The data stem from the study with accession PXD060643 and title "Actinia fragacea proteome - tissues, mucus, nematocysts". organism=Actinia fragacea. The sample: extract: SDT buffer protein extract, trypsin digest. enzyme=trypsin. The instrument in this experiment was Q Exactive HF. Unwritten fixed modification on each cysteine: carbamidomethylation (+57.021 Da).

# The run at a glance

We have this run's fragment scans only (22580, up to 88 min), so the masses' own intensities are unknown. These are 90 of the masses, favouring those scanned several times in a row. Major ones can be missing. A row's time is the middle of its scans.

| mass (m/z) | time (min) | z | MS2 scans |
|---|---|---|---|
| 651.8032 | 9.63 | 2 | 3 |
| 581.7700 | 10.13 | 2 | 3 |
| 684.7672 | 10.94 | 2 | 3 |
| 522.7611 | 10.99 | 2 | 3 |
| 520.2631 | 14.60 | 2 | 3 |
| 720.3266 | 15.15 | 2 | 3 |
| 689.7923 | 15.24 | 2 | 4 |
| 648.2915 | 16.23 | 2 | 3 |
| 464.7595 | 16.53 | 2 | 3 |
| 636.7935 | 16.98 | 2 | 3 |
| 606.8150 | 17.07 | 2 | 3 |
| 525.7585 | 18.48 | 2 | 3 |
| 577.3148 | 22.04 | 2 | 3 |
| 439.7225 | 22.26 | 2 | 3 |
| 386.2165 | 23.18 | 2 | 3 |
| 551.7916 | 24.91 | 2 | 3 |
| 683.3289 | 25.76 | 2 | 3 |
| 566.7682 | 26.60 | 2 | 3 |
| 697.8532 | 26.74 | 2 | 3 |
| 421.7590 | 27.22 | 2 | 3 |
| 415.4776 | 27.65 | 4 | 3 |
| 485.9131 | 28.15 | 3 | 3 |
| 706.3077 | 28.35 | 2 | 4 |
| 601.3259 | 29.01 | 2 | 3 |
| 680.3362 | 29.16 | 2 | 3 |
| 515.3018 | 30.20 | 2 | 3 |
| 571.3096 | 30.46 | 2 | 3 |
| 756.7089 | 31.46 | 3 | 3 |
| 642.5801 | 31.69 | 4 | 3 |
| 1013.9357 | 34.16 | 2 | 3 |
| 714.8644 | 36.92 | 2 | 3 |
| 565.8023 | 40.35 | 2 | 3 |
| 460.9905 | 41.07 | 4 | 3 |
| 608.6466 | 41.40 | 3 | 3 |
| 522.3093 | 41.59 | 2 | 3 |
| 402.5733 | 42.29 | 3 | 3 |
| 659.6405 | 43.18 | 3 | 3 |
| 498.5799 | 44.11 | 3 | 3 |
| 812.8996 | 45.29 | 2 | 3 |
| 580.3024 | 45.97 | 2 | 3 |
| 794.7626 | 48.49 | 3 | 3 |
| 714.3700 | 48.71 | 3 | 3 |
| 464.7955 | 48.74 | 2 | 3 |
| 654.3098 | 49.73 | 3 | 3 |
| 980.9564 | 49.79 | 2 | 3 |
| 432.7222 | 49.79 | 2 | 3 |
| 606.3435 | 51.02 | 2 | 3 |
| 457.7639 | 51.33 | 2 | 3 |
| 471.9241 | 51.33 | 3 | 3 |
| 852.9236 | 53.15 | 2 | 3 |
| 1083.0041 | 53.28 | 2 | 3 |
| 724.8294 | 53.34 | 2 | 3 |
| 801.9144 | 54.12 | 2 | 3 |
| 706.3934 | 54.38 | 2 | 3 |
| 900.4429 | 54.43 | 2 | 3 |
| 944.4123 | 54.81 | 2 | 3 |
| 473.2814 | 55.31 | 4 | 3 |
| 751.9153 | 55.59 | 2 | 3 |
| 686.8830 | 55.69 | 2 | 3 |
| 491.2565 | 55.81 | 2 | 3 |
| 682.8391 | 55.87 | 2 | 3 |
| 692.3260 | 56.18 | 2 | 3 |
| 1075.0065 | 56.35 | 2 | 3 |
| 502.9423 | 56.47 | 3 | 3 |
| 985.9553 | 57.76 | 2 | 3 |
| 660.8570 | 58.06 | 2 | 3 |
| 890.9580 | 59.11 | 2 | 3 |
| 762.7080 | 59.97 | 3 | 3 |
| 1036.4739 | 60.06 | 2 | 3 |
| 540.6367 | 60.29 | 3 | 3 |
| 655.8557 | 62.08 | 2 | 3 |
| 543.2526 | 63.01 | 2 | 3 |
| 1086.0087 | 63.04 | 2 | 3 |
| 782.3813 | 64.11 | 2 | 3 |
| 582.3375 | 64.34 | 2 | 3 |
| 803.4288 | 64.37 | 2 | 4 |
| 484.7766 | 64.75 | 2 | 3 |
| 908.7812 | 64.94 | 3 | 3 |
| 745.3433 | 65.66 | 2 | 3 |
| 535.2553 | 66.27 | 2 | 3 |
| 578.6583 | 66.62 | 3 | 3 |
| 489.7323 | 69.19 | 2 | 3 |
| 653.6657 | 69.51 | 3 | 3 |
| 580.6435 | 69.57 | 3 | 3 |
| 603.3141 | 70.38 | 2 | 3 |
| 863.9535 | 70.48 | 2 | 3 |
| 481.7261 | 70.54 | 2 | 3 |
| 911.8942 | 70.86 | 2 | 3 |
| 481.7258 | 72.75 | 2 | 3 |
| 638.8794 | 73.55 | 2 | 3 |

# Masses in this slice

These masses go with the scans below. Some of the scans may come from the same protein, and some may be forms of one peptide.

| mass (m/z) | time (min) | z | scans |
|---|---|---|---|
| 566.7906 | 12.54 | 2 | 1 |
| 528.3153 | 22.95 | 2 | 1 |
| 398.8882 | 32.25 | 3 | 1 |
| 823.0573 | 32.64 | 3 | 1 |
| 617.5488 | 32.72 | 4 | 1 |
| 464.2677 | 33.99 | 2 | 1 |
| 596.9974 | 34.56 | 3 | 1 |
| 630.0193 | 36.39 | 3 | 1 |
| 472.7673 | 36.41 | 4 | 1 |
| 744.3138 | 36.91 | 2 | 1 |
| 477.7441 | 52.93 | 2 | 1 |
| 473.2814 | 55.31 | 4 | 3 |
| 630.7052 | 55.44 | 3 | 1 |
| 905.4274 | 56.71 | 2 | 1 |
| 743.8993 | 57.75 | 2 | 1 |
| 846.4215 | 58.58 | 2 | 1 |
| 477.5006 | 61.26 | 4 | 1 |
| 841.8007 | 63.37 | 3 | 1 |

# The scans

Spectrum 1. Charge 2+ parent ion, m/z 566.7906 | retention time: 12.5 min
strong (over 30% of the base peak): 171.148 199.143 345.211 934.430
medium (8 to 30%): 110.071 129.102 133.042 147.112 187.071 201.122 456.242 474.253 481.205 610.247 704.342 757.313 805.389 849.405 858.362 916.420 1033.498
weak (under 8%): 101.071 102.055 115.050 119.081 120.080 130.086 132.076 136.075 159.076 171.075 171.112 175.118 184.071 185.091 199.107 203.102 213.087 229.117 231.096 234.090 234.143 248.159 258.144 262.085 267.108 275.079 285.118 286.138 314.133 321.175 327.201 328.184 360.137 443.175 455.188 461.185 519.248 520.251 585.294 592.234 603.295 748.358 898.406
Leading candidate: VVETTEEPTK, confident
Source protein: Alpha-adducin-like (LOC116291292, A0A6P8HNR1, Actinia tenebrosa)
Peak annotations:
102.055 imm. E
129.102 y1-H2O
130.086 y1-NH3
147.112 y1
171.112 PT-CO internal
171.148 a2
185.091 TT-H2O internal
199.107 PT internal
199.143 b2
201.122 VE-CO internal
203.102 TT internal
213.087 ET-H2O internal
229.117 VE internal
231.096 ET internal
248.159 y2
327.201 y3-H2O
328.184 b3
345.211 y3
360.137 TEE internal
456.242 y4-H2O
461.185 ETTE internal
474.253 y4
603.295 y5
704.342 y6
805.389 y7
916.420 y8-H2O
934.430 y8
1033.498 y9

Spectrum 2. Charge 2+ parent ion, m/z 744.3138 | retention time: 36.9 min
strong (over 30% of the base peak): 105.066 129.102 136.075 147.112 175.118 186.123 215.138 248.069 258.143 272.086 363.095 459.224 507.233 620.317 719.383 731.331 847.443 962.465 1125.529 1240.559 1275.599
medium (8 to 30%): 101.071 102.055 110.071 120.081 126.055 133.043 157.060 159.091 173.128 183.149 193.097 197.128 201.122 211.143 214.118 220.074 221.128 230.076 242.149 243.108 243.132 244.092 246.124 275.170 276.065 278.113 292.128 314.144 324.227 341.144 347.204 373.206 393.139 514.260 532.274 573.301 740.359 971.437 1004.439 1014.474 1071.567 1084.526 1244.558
Leading candidate: SCDYDQVLCTAR, confident
Source protein: Alpha-adducin-like (LOC116291292, A0A6P8HNR1, Actinia tenebrosa)
Peak annotations:
101.071 imm. Q
133.043 imm. C(cam)
136.075 imm. Y
175.118 y1
220.074 a2
248.069 b2
347.204 y3
363.095 b3
507.233 y4
620.317 y5
719.383 y6
847.443 y7
962.465 y8
1125.529 y9
1240.559 y10

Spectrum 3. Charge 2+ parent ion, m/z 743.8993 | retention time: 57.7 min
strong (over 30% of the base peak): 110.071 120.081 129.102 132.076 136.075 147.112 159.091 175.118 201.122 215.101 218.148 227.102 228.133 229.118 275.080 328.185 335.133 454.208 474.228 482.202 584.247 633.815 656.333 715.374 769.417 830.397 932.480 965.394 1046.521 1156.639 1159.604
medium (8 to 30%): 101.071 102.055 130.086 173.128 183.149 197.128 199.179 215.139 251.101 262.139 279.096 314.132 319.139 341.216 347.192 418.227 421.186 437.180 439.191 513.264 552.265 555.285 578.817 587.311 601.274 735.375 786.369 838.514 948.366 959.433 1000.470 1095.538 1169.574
Leading candidate: VDLLNYITHAEAK, confident
Source protein: Cystathionine beta-synthase (LOC116305218, A0A6P8IUH2, Actinia tenebrosa)
Peak annotations:
102.055 imm. E
110.071 imm. H
129.102 y1-H2O
130.086 y1-NH3
136.075 imm. Y
147.112 y1
201.122 y2-NH3
215.101 b2
218.148 y2
328.185 b3
341.216 LLN internal
347.192 y3
418.227 y4
439.191 THAE internal
555.285 y5
656.333 y6
735.375 prec-NH3^2
769.417 y7
932.480 y8
1046.521 y9
1159.604 y10

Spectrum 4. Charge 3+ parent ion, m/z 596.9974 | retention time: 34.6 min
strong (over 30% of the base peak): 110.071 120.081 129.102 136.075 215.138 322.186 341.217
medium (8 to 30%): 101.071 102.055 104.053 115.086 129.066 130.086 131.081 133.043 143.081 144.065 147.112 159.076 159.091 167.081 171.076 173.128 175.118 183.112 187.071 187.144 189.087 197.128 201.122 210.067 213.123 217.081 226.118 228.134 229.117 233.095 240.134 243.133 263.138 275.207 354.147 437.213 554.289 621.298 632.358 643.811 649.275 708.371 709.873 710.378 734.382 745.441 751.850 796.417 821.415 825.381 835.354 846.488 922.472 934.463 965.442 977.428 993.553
Leading candidate: IEKPAGEAFTLEDIKK, confident
Source protein: Alanine--glyoxylate aminotransferase (LOC116300507, A0A6P8ICF4, Actinia tenebrosa)
Peak annotations:
102.055 imm. E
120.081 imm. F
129.102 y1-H2O
130.086 y1-NH3
147.112 y1
215.138 a2
226.118 PAG internal
243.133 b2
275.207 y2
632.358 y5
709.873 y13^2
710.378 y13^2 M+1
745.441 y6
796.417 b8
846.488 y7
993.553 y8

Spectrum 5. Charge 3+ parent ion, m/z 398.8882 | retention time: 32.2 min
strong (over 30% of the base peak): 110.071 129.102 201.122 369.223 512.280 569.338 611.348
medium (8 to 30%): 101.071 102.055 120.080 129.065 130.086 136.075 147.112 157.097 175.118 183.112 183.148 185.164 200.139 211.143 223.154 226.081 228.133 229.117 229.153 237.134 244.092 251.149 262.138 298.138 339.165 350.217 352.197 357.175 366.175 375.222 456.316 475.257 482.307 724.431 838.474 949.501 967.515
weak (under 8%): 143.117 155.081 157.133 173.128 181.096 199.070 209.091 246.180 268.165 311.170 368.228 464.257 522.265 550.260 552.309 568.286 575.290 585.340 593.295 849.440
Leading candidate: AGVENLVHIDK, confident
Source protein: Alpha-adducin-like (LOC116291292, A0A6P8HNR1, Actinia tenebrosa)
Peak annotations:
101.071 a2
102.055 imm. E
110.071 imm. H
129.065 b2
129.102 y1-H2O
130.086 y1-NH3
147.112 y1
200.139 a3
228.133 b3
262.138 y2
339.165 b4-H2O
350.217 LVH internal
357.175 b4
366.175 HID internal
375.222 y3
464.257 NLVH internal
475.257 y8-H2O^2
512.280 y4
611.348 y5
724.431 y6
838.474 y7
949.501 y8-H2O
967.515 y8

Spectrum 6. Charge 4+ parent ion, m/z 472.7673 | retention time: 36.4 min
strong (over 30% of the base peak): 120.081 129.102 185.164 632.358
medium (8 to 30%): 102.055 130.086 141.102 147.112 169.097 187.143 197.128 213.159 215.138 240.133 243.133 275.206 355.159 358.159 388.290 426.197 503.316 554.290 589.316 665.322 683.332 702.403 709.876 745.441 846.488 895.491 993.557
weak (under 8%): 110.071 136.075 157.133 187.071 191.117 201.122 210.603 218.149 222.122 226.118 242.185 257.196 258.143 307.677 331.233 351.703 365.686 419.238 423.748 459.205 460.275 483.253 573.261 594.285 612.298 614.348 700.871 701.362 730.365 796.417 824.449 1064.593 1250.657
Compared with scan 4, this peptide measures about 99.07 Da heavier. Recurring here: that scan's y1, y2, y5, y6, y7, y8 and y13^2. Moved by the same mass: that scan's b8 to 895.491 (b9 here).
Leading candidate: VIEKPAGEAFTLEDIKK, confident
Source protein: Alanine--glyoxylate aminotransferase (LOC116300507, A0A6P8ICF4, Actinia tenebrosa)
Peak annotations:
102.055 imm. E
120.081 imm. F
129.102 y1-H2O
130.086 y1-NH3
141.102 PA-CO internal
147.112 y1
169.097 PA internal
185.164 a2
187.071 GE internal
187.143 TL-CO internal
197.128 TL-H2O internal
213.159 b2
215.138 TL internal
226.118 PAG internal
240.133 EK-H2O internal
242.185 IK internal
243.133 IE internal
257.196 y2-H2O
258.143 EK internal
275.206 y2
307.677 y5-H2O^2
355.159 PAGE internal
358.159 LED internal
388.290 y3
423.748 y7^2
426.197 PAGEA internal
459.205 TLED internal
503.316 y4
573.261 PAGEAF internal
614.348 y5-H2O
632.358 y5
700.871 y13-H2O^2
701.362 y13-NH3^2
709.876 y13^2
745.441 y6
824.449 b8
846.488 y7
895.491 b9
993.557 y8
1064.593 y9
1250.657 y11

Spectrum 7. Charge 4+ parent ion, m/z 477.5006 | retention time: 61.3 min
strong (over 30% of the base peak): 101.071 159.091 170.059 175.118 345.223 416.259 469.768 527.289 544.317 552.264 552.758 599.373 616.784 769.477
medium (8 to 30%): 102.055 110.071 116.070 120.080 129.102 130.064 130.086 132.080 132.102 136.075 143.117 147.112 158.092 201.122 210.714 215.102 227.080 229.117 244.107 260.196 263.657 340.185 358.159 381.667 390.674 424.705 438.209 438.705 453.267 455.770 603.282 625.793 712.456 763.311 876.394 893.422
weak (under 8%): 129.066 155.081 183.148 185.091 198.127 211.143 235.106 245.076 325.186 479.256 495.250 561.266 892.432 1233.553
Leading candidate: QTEFHHILDEIQAGLR, confident
Source protein: Alanine--glyoxylate aminotransferase (LOC116300507, A0A6P8ICF4, Actinia tenebrosa)
Peak annotations:
101.071 a1
102.055 imm. E
110.071 imm. H
120.080 imm. F
129.066 AG internal
158.092 y1-NH3
175.118 y1
201.122 LD-CO internal
229.117 LD internal
245.076 DE internal
345.223 y3
358.159 LDE internal
381.667 b6-H2O^2
390.674 b6^2
416.259 y4
438.209 b7-H2O^2
438.705 b7-NH3^2
479.256 HILD internal
527.289 y5-NH3
544.317 y5
552.264 b9-H2O^2
552.758 b9-NH3^2
561.266 b9^2
616.784 b10-H2O^2
625.793 b10^2
763.311 b6-NH3
876.394 b7-NH3
893.422 b7
1233.553 b10-NH3

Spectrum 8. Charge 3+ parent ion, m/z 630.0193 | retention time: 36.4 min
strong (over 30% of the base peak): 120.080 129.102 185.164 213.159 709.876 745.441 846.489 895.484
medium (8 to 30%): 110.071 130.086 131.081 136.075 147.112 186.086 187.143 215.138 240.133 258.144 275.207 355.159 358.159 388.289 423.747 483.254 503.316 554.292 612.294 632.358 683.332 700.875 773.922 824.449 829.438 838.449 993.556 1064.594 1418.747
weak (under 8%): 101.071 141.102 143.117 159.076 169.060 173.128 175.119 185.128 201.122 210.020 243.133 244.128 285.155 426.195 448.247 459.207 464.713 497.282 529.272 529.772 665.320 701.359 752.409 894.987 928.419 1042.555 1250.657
Same neutral mass as scan 6, at another charge and at about the same time. The peaks in common include scan 6's y5, y6, y7, y7^2, y8, y9, y11 and y13^2.
Leading candidate: VIEKPAGEAFTLEDIKK, confident
Source protein: Alanine--glyoxylate aminotransferase (LOC116300507, A0A6P8ICF4, Actinia tenebrosa)
Peak annotations:
120.080 imm. F
129.102 y1-H2O
130.086 y1-NH3
147.112 y1
185.164 a2
187.143 TL-CO internal
213.159 b2
215.138 TL internal
240.133 EK-H2O internal
243.133 IE internal
258.144 EK internal
275.207 y2
355.159 PAGE internal
358.159 LED internal
388.289 y3
423.747 y7^2
426.195 PAGEA internal
448.247 b9^2
459.207 TLED internal
497.282 y8^2
503.316 y4
632.358 y5
700.875 y13-H2O^2
701.359 y13-NH3^2
709.876 y13^2
745.441 y6
773.922 y14^2
824.449 b8
829.438 y15-H2O^2
838.449 y15^2
846.489 y7
894.987 y16^2
895.484 b9
993.556 y8
1042.555 b10
1064.594 y9
1250.657 y11
1418.747 y13

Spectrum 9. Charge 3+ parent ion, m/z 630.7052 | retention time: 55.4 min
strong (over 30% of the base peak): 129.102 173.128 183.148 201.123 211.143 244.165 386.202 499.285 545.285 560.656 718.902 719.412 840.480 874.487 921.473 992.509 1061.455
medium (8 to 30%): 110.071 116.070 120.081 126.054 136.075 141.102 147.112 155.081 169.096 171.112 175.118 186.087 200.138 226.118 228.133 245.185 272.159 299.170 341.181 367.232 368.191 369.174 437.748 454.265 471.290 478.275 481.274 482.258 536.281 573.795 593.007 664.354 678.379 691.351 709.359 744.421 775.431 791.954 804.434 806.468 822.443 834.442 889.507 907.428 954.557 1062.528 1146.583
Leading candidate: IPPPEQLLKPLWPHPK, confident
Source protein: Alanine--glyoxylate aminotransferase (LOC116300507, A0A6P8ICF4, Actinia tenebrosa)
Peak annotations:
110.071 imm. H
129.102 y1-H2O
147.112 y1
183.148 a2
211.143 b2
244.165 y2
437.748 y7^2
478.275 y4
560.656 y14^3
593.007 y15^3
664.354 y5
678.379 PPEQLL internal
775.431 b7
791.954 y13^2
840.480 y14^2
874.487 y7
Likely interfering peptide: IGPASDGLNIFR, 2+, precursor 630.34. Ions: b2 171.112, y1 175.118, y6 719.412, y7 834.442, y8 921.473, y9 992.509, y11 1146.583

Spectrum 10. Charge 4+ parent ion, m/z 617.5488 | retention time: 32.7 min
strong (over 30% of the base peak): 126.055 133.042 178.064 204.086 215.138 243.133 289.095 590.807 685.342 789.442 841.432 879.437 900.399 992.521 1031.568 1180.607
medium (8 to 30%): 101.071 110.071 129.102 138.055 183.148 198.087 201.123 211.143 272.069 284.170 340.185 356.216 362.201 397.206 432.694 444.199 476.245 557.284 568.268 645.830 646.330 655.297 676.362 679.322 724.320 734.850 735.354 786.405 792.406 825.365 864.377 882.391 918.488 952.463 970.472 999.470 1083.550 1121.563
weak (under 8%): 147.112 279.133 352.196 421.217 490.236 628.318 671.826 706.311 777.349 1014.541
Leading candidate: ITHSESSTGVCQPLEGVGALCHK, confident
Source protein: Alanine--glyoxylate aminotransferase (LOC116300507, A0A6P8ICF4, Actinia tenebrosa)
Peak annotations:
101.071 imm. Q
110.071 imm. H
129.102 y1-H2O
133.042 imm. C(cam)
147.112 y1
183.148 PL-CO internal
211.143 PL internal
215.138 b2
243.133 LE internal
284.170 y2
289.095 CQ internal
340.185 PLE internal
352.196 b3
397.206 PLEG internal
421.217 y8^2
444.199 y3
490.236 y13^3
557.284 y4
568.268 b5
590.807 y11^2
628.318 y5
645.830 y12-H2O^2
655.297 b6
685.342 y6
724.320 b7-H2O
734.850 y13^2
735.354 y13^2 M+1
825.365 b8-H2O
841.432 y8
882.391 b9-H2O
900.399 b9
952.463 y9-H2O
970.472 y9
999.470 b10
1083.550 y10
1180.607 y11

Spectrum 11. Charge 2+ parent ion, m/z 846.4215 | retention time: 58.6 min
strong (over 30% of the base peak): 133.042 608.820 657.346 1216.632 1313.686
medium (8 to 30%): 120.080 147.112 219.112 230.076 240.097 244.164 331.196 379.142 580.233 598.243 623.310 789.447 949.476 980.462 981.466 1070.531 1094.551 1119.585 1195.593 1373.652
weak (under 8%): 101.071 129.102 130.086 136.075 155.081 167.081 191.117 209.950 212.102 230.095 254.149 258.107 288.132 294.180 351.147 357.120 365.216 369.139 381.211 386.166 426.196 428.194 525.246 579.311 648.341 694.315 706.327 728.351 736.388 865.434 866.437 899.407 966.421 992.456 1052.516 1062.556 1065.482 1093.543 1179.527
Leading candidate: FACPPGICPITFSPK, confident
Source protein: Alanine--glyoxylate aminotransferase (LOC116300507, A0A6P8ICF4, Actinia tenebrosa)
Peak annotations:
120.080 imm. F
129.102 y1-H2O
130.086 y1-NH3
133.042 imm. C(cam)
147.112 y1
155.081 PG internal
191.117 a2
219.112 b2
244.164 y2
331.196 y3
351.147 a3
365.216 PPGI internal
379.142 b3
428.194 PGIC internal
525.246 PPGIC internal
579.311 y5
608.820 y11^2
648.341 y12-H2O^2
657.346 y12^2
728.351 y13-H2O^2
789.447 y7
949.476 y8
1062.556 y9
1119.585 y10
1216.632 y11
1313.686 y12

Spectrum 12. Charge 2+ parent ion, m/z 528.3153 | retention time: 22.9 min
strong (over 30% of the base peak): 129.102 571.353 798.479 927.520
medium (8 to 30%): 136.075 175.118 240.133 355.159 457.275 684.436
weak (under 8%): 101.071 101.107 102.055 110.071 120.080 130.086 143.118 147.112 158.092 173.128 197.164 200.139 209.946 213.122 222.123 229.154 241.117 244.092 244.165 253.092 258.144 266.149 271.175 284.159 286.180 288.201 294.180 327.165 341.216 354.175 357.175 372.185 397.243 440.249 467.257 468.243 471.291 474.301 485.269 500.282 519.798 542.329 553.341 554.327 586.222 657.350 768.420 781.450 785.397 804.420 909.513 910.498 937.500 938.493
Leading candidate: KENIPSVLR, confident
Source protein: Alanine--glyoxylate aminotransferase (LOC116300507, A0A6P8ICF4, Actinia tenebrosa)
Peak annotations:
101.107 a1
102.055 imm. E
158.092 y1-NH3
175.118 y1
240.133 b2-H2O
241.117 b2-NH3
244.092 EN internal
258.144 b2
266.149 PSV-H2O internal
271.175 y2-NH3
284.159 PSV internal
286.180 y5^2
288.201 y2
354.175 b3-H2O
355.159 b3-NH3
357.175 ENI internal
372.185 b3
397.243 IPSV internal
457.275 y4-NH3
467.257 b4-H2O
468.243 b4-NH3
474.301 y4
485.269 b4
519.798 prec-NH3^2
553.341 y5-H2O
554.327 y5-NH3
571.353 y5
684.436 y6
768.420 b7
781.450 y7-NH3
798.479 y7
909.513 y8-H2O
910.498 y8-NH3
927.520 y8

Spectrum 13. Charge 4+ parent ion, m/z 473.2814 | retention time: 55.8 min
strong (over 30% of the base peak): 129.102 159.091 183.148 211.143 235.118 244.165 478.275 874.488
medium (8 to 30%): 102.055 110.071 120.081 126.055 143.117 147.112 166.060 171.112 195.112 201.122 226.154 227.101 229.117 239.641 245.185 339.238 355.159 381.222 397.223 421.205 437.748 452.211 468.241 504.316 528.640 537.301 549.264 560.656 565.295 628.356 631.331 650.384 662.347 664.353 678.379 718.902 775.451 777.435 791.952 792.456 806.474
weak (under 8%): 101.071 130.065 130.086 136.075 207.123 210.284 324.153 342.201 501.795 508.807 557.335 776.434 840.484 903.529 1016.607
Same neutral mass as scan 9, at another charge and at about the same time. The peaks in common include that scan's y2, y4, y5, y7, y7^2, y13^2, y14^2 and y14^3.
Leading candidate: IPPPEQLLKPLWPHPK, confident
Source protein: Alanine--glyoxylate aminotransferase (LOC116300507, A0A6P8ICF4, Actinia tenebrosa)
Peak annotations:
101.071 imm. Q
102.055 imm. E
110.071 imm. H
129.102 y1-H2O
130.086 y1-NH3
147.112 y1
159.091 imm. W
183.148 a2
195.112 PP internal
207.123 PH-CO internal
211.143 b2
226.154 y2-H2O
227.101 PE internal
235.118 PH internal
239.641 y4^2
244.165 y2
324.153 PPE internal
339.238 LKP internal
355.159 PEQ internal
381.222 y3
397.223 PLW internal
421.205 PPPE internal
437.748 y7^2
452.211 PPEQ internal
468.241 PEQL internal
478.275 y4
501.795 y8^2
508.807 b9^2
549.264 PPPEQ internal
557.335 b10^2
560.656 y14^3
565.295 PPEQL internal
631.331 PLWPH internal
662.347 b6
664.353 y5
678.379 PPEQLL internal
777.435 y6
791.952 y13^2
792.456 y13^2 M+1
840.484 y14^2
874.488 y7
1016.607 b9

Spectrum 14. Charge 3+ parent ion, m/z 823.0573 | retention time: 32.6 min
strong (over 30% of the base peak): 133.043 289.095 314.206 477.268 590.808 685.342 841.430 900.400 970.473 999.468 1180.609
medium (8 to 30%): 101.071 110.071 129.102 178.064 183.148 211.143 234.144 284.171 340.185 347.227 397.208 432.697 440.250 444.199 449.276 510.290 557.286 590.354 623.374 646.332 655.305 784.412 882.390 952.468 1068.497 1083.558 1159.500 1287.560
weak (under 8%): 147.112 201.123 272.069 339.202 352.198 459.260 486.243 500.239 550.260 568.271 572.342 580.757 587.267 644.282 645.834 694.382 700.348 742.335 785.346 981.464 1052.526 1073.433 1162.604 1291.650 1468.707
Same neutral mass as scan 10, in a different charge state and at about the same time. Shared peaks include scan 10's y3, y4, y6, y8, y9, y10, y11 and y11^2.
Leading candidate: ITHSESSTGVCQPLEGVGALCHK, fairly confident
Source protein: Alanine--glyoxylate aminotransferase (LOC116300507, A0A6P8ICF4, Actinia tenebrosa)
Peak annotations:
101.071 imm. Q
110.071 imm. H
129.102 y1-H2O
133.043 imm. C(cam)
147.112 y1
183.148 PL-CO internal
211.143 PL internal
284.171 y2
289.095 CQ internal
339.202 QPL internal
340.185 PLE internal
352.198 b3
397.208 PLEG internal
444.199 y3
500.239 b10^2
550.260 b5-H2O
557.286 y4
568.271 b5
590.808 y11^2
644.282 b12^2
645.834 y12-H2O^2
646.332 y12-H2O^2 M+1
655.305 b6
685.342 y6
742.335 b7
784.412 y7
841.430 y8
882.390 b9-H2O
900.400 b9
952.468 y9-H2O
970.473 y9
981.464 b10-H2O
999.468 b10
1083.558 y10
1159.500 b11
1162.604 y11-H2O
1180.609 y11
1287.560 b12
1291.650 y12-NH3
1468.707 y13

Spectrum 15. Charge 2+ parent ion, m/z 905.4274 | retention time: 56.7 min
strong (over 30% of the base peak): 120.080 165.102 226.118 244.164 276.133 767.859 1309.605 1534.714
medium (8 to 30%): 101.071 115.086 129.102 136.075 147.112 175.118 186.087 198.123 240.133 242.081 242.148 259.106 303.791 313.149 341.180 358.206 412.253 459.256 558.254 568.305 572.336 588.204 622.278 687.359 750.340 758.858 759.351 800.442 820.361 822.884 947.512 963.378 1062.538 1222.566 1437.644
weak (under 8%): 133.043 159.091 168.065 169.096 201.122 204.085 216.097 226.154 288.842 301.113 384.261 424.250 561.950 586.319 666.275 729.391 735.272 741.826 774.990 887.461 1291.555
Leading candidate: FQPQSCDFLDITNPK, confident
Source protein: Ubiquitin recognition factor in ER-associated degradation protein 1-like (LOC116293998, A0A6P8HNW1, Actinia tenebrosa)
Peak annotations:
101.071 imm. Q
120.080 imm. F
129.102 y1-H2O
133.043 imm. C(cam)
147.112 y1
198.123 QP-CO internal
216.097 QS internal
226.118 QP internal
226.154 y2-H2O
244.164 y2
259.106 b2-NH3
276.133 b2
313.149 PQS internal
341.180 y3-NH3
358.206 y3
459.256 y4
572.336 y5
588.204 PQSCD internal
687.359 y6
735.272 PQSCDF internal
758.858 y13-H2O^2
759.351 y13-NH3^2
767.859 y13^2
800.442 y7
822.884 y14-H2O^2
947.512 y8
1062.538 y9
1222.566 y10
1309.605 y11
1437.644 y12
1534.714 y13

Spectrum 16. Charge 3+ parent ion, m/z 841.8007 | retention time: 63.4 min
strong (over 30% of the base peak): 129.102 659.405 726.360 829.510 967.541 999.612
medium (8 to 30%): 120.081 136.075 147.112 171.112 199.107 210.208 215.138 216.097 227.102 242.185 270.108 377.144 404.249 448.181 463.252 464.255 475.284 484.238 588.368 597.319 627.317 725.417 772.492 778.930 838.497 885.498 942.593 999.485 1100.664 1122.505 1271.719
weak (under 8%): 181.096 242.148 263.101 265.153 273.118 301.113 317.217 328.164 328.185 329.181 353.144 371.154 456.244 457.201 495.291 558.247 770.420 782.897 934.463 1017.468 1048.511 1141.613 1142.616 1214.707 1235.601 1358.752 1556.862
Leading candidate: LKPGDTLIEPTSGNTGIGLALASAVK, fairly confident
Source protein: Cystathionine beta-synthase (LOC116305218, A0A6P8IUH2, Actinia tenebrosa)
Peak annotations:
129.102 y1-H2O
147.112 y1
171.112 GI internal
181.096 PT-H2O internal
199.107 PT internal
215.138 TL internal
216.097 NT internal
227.102 EP internal
242.148 GLA internal
242.185 b2
270.108 PGD internal
273.118 GNT internal
317.217 y3
329.181 TGIG internal
371.154 PGDT internal
404.249 y4
457.201 PTSGN internal
475.284 y5
484.238 PGDTL internal
558.247 PTSGNT internal
588.368 y6
597.319 PGDTLI internal
659.405 y7
725.417 b7
770.420 y17-NH3^2
772.492 y8
778.930 y17^2
782.897 b16-NH3^2
829.510 y9
838.497 b8
942.593 y10
967.541 b9
999.612 y11
1100.664 y12
1141.613 y24^2
1214.707 y13
1271.719 y14
1358.752 y15
1556.862 y17

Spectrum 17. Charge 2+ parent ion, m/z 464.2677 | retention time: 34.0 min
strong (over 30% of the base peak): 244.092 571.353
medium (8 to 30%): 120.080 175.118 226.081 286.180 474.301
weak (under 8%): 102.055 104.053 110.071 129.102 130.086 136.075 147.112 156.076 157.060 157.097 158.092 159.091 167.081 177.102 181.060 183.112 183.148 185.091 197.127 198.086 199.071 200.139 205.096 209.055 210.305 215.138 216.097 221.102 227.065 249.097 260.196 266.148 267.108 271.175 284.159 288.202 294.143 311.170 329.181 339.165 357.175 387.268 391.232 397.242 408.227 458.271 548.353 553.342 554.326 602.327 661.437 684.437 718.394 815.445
Relative to scan 12, the neutral mass is about 128.10 Da lighter. The peaks in common include that scan's y1, y2, y4, y5, y5^2 and y6. Moved by the same mass: that scan's b3 to 244.092 (b2 here), b4 to 357.175 (b3 here).
Leading candidate: ENIPSVLR, confident
Source protein: Alanine--glyoxylate aminotransferase (LOC116300507, A0A6P8ICF4, Actinia tenebrosa)
Peak annotations:
102.055 a1
157.097 PS-CO internal
158.092 y1-NH3
167.081 PS-H2O internal
175.118 y1
185.091 PS internal
216.097 a2
226.081 b2-H2O
227.065 b2-NH3
244.092 b2
266.148 PSV-H2O internal
271.175 y2-NH3
284.159 PSV internal
286.180 y5^2
288.202 y2
329.181 a3
339.165 b3-H2O
357.175 b3
387.268 y3
391.232 y7-NH3^2
397.242 IPSV internal
474.301 y4
553.342 y5-H2O
554.326 y5-NH3
571.353 y5
684.437 y6

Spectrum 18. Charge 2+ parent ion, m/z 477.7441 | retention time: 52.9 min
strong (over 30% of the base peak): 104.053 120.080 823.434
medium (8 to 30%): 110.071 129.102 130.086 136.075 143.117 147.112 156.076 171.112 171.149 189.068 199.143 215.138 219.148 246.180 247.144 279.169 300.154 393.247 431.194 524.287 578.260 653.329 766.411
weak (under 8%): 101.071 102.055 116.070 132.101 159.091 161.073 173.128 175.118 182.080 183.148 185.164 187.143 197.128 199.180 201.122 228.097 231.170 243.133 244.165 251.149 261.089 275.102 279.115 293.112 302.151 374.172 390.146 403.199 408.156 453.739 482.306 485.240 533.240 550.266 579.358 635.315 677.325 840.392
Leading candidate: MGLEMFVK, confident
Source protein: Alanine--glyoxylate aminotransferase (LOC116300507, A0A6P8ICF4, Actinia tenebrosa)
Peak annotations:
102.055 imm. E
104.053 imm. M
120.080 imm. F
129.102 y1-H2O
130.086 y1-NH3
143.117 GL-CO internal
147.112 y1
161.073 a2
171.112 GL internal
189.068 b2
215.138 LE-CO internal
219.148 FV-CO internal
243.133 LE internal
246.180 y2
247.144 FV internal
261.089 EM internal
279.115 MF internal
300.154 GLE internal
302.151 b3
374.172 LEM internal
390.146 EMF-H2O internal
393.247 y3
403.199 a4
408.156 EMF internal
431.194 b4
524.287 y4
635.315 y5-H2O
653.329 y5
766.411 y6
823.434 y7

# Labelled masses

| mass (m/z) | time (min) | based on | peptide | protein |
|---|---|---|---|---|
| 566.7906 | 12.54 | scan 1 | VVETTEEPTK | Alpha-adducin-like (A0A6P8HNR1) |
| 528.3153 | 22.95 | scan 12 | KENIPSVLR | Alanine--glyoxylate aminotransferase (A0A6P8ICF4) |
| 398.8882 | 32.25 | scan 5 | AGVENLVHIDK | Alpha-adducin-like (A0A6P8HNR1) |
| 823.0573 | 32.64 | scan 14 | ITHSESSTGVCQPLEGVGALCHK | Alanine--glyoxylate aminotransferase (A0A6P8ICF4) |
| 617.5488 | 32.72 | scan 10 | ITHSESSTGVCQPLEGVGALCHK | Alanine--glyoxylate aminotransferase (A0A6P8ICF4) |
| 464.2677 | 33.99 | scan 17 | ENIPSVLR | Alanine--glyoxylate aminotransferase (A0A6P8ICF4) |
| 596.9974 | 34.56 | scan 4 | IEKPAGEAFTLEDIKK | Alanine--glyoxylate aminotransferase (A0A6P8ICF4) |
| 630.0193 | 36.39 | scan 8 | VIEKPAGEAFTLEDIKK | Alanine--glyoxylate aminotransferase (A0A6P8ICF4) |
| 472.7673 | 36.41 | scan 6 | VIEKPAGEAFTLEDIKK | Alanine--glyoxylate aminotransferase (A0A6P8ICF4) |
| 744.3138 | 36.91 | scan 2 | SCDYDQVLCTAR | Alpha-adducin-like (A0A6P8HNR1) |
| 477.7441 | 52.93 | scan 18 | MGLEMFVK | Alanine--glyoxylate aminotransferase (A0A6P8ICF4) |
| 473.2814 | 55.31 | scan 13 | IPPPEQLLKPLWPHPK | Alanine--glyoxylate aminotransferase (A0A6P8ICF4) |
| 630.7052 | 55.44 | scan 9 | IPPPEQLLKPLWPHPK | Alanine--glyoxylate aminotransferase (A0A6P8ICF4) |
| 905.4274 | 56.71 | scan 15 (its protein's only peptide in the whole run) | FQPQSCDFLDITNPK | Ubiquitin recognition factor in ER-associated degradation protein 1-like (A0A6P8HNW1) (rests on one peptide) |
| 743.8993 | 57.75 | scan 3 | VDLLNYITHAEAK | Cystathionine beta-synthase (A0A6P8IUH2) |
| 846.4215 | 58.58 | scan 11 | FACPPGICPITFSPK | Alanine--glyoxylate aminotransferase (A0A6P8ICF4) |
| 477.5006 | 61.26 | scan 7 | QTEFHHILDEIQAGLR | Alanine--glyoxylate aminotransferase (A0A6P8ICF4) |
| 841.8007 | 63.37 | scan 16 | LKPGDTLIEPTSGNTGIGLALASAVK | Cystathionine beta-synthase (A0A6P8IUH2) |

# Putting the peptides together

- Scans 1, 2 and 5: 3 peptides of Alpha-adducin-like (LOC116291292, A0A6P8HNR1, Actinia tenebrosa). These scans cover residues 146-157, 319-329 and 499-508 of its 592 residues.
- Scans 3 and 16: 2 peptides of Cystathionine beta-synthase (LOC116305218, A0A6P8IUH2, Actinia tenebrosa). These scans cover residues 115-140 and 517-529 of its 532 residues.
- Scans 4, 6, 7, 8, 9, 10, 11, 12, 13, 14, 17 and 18: 9 peptides of Alanine--glyoxylate aminotransferase (LOC116300507, A0A6P8ICF4, Actinia tenebrosa). These scans cover residues 12-27, 54-69, 129-145, 157-179, 215-229, 309-316 and 375-383 of its 396 residues.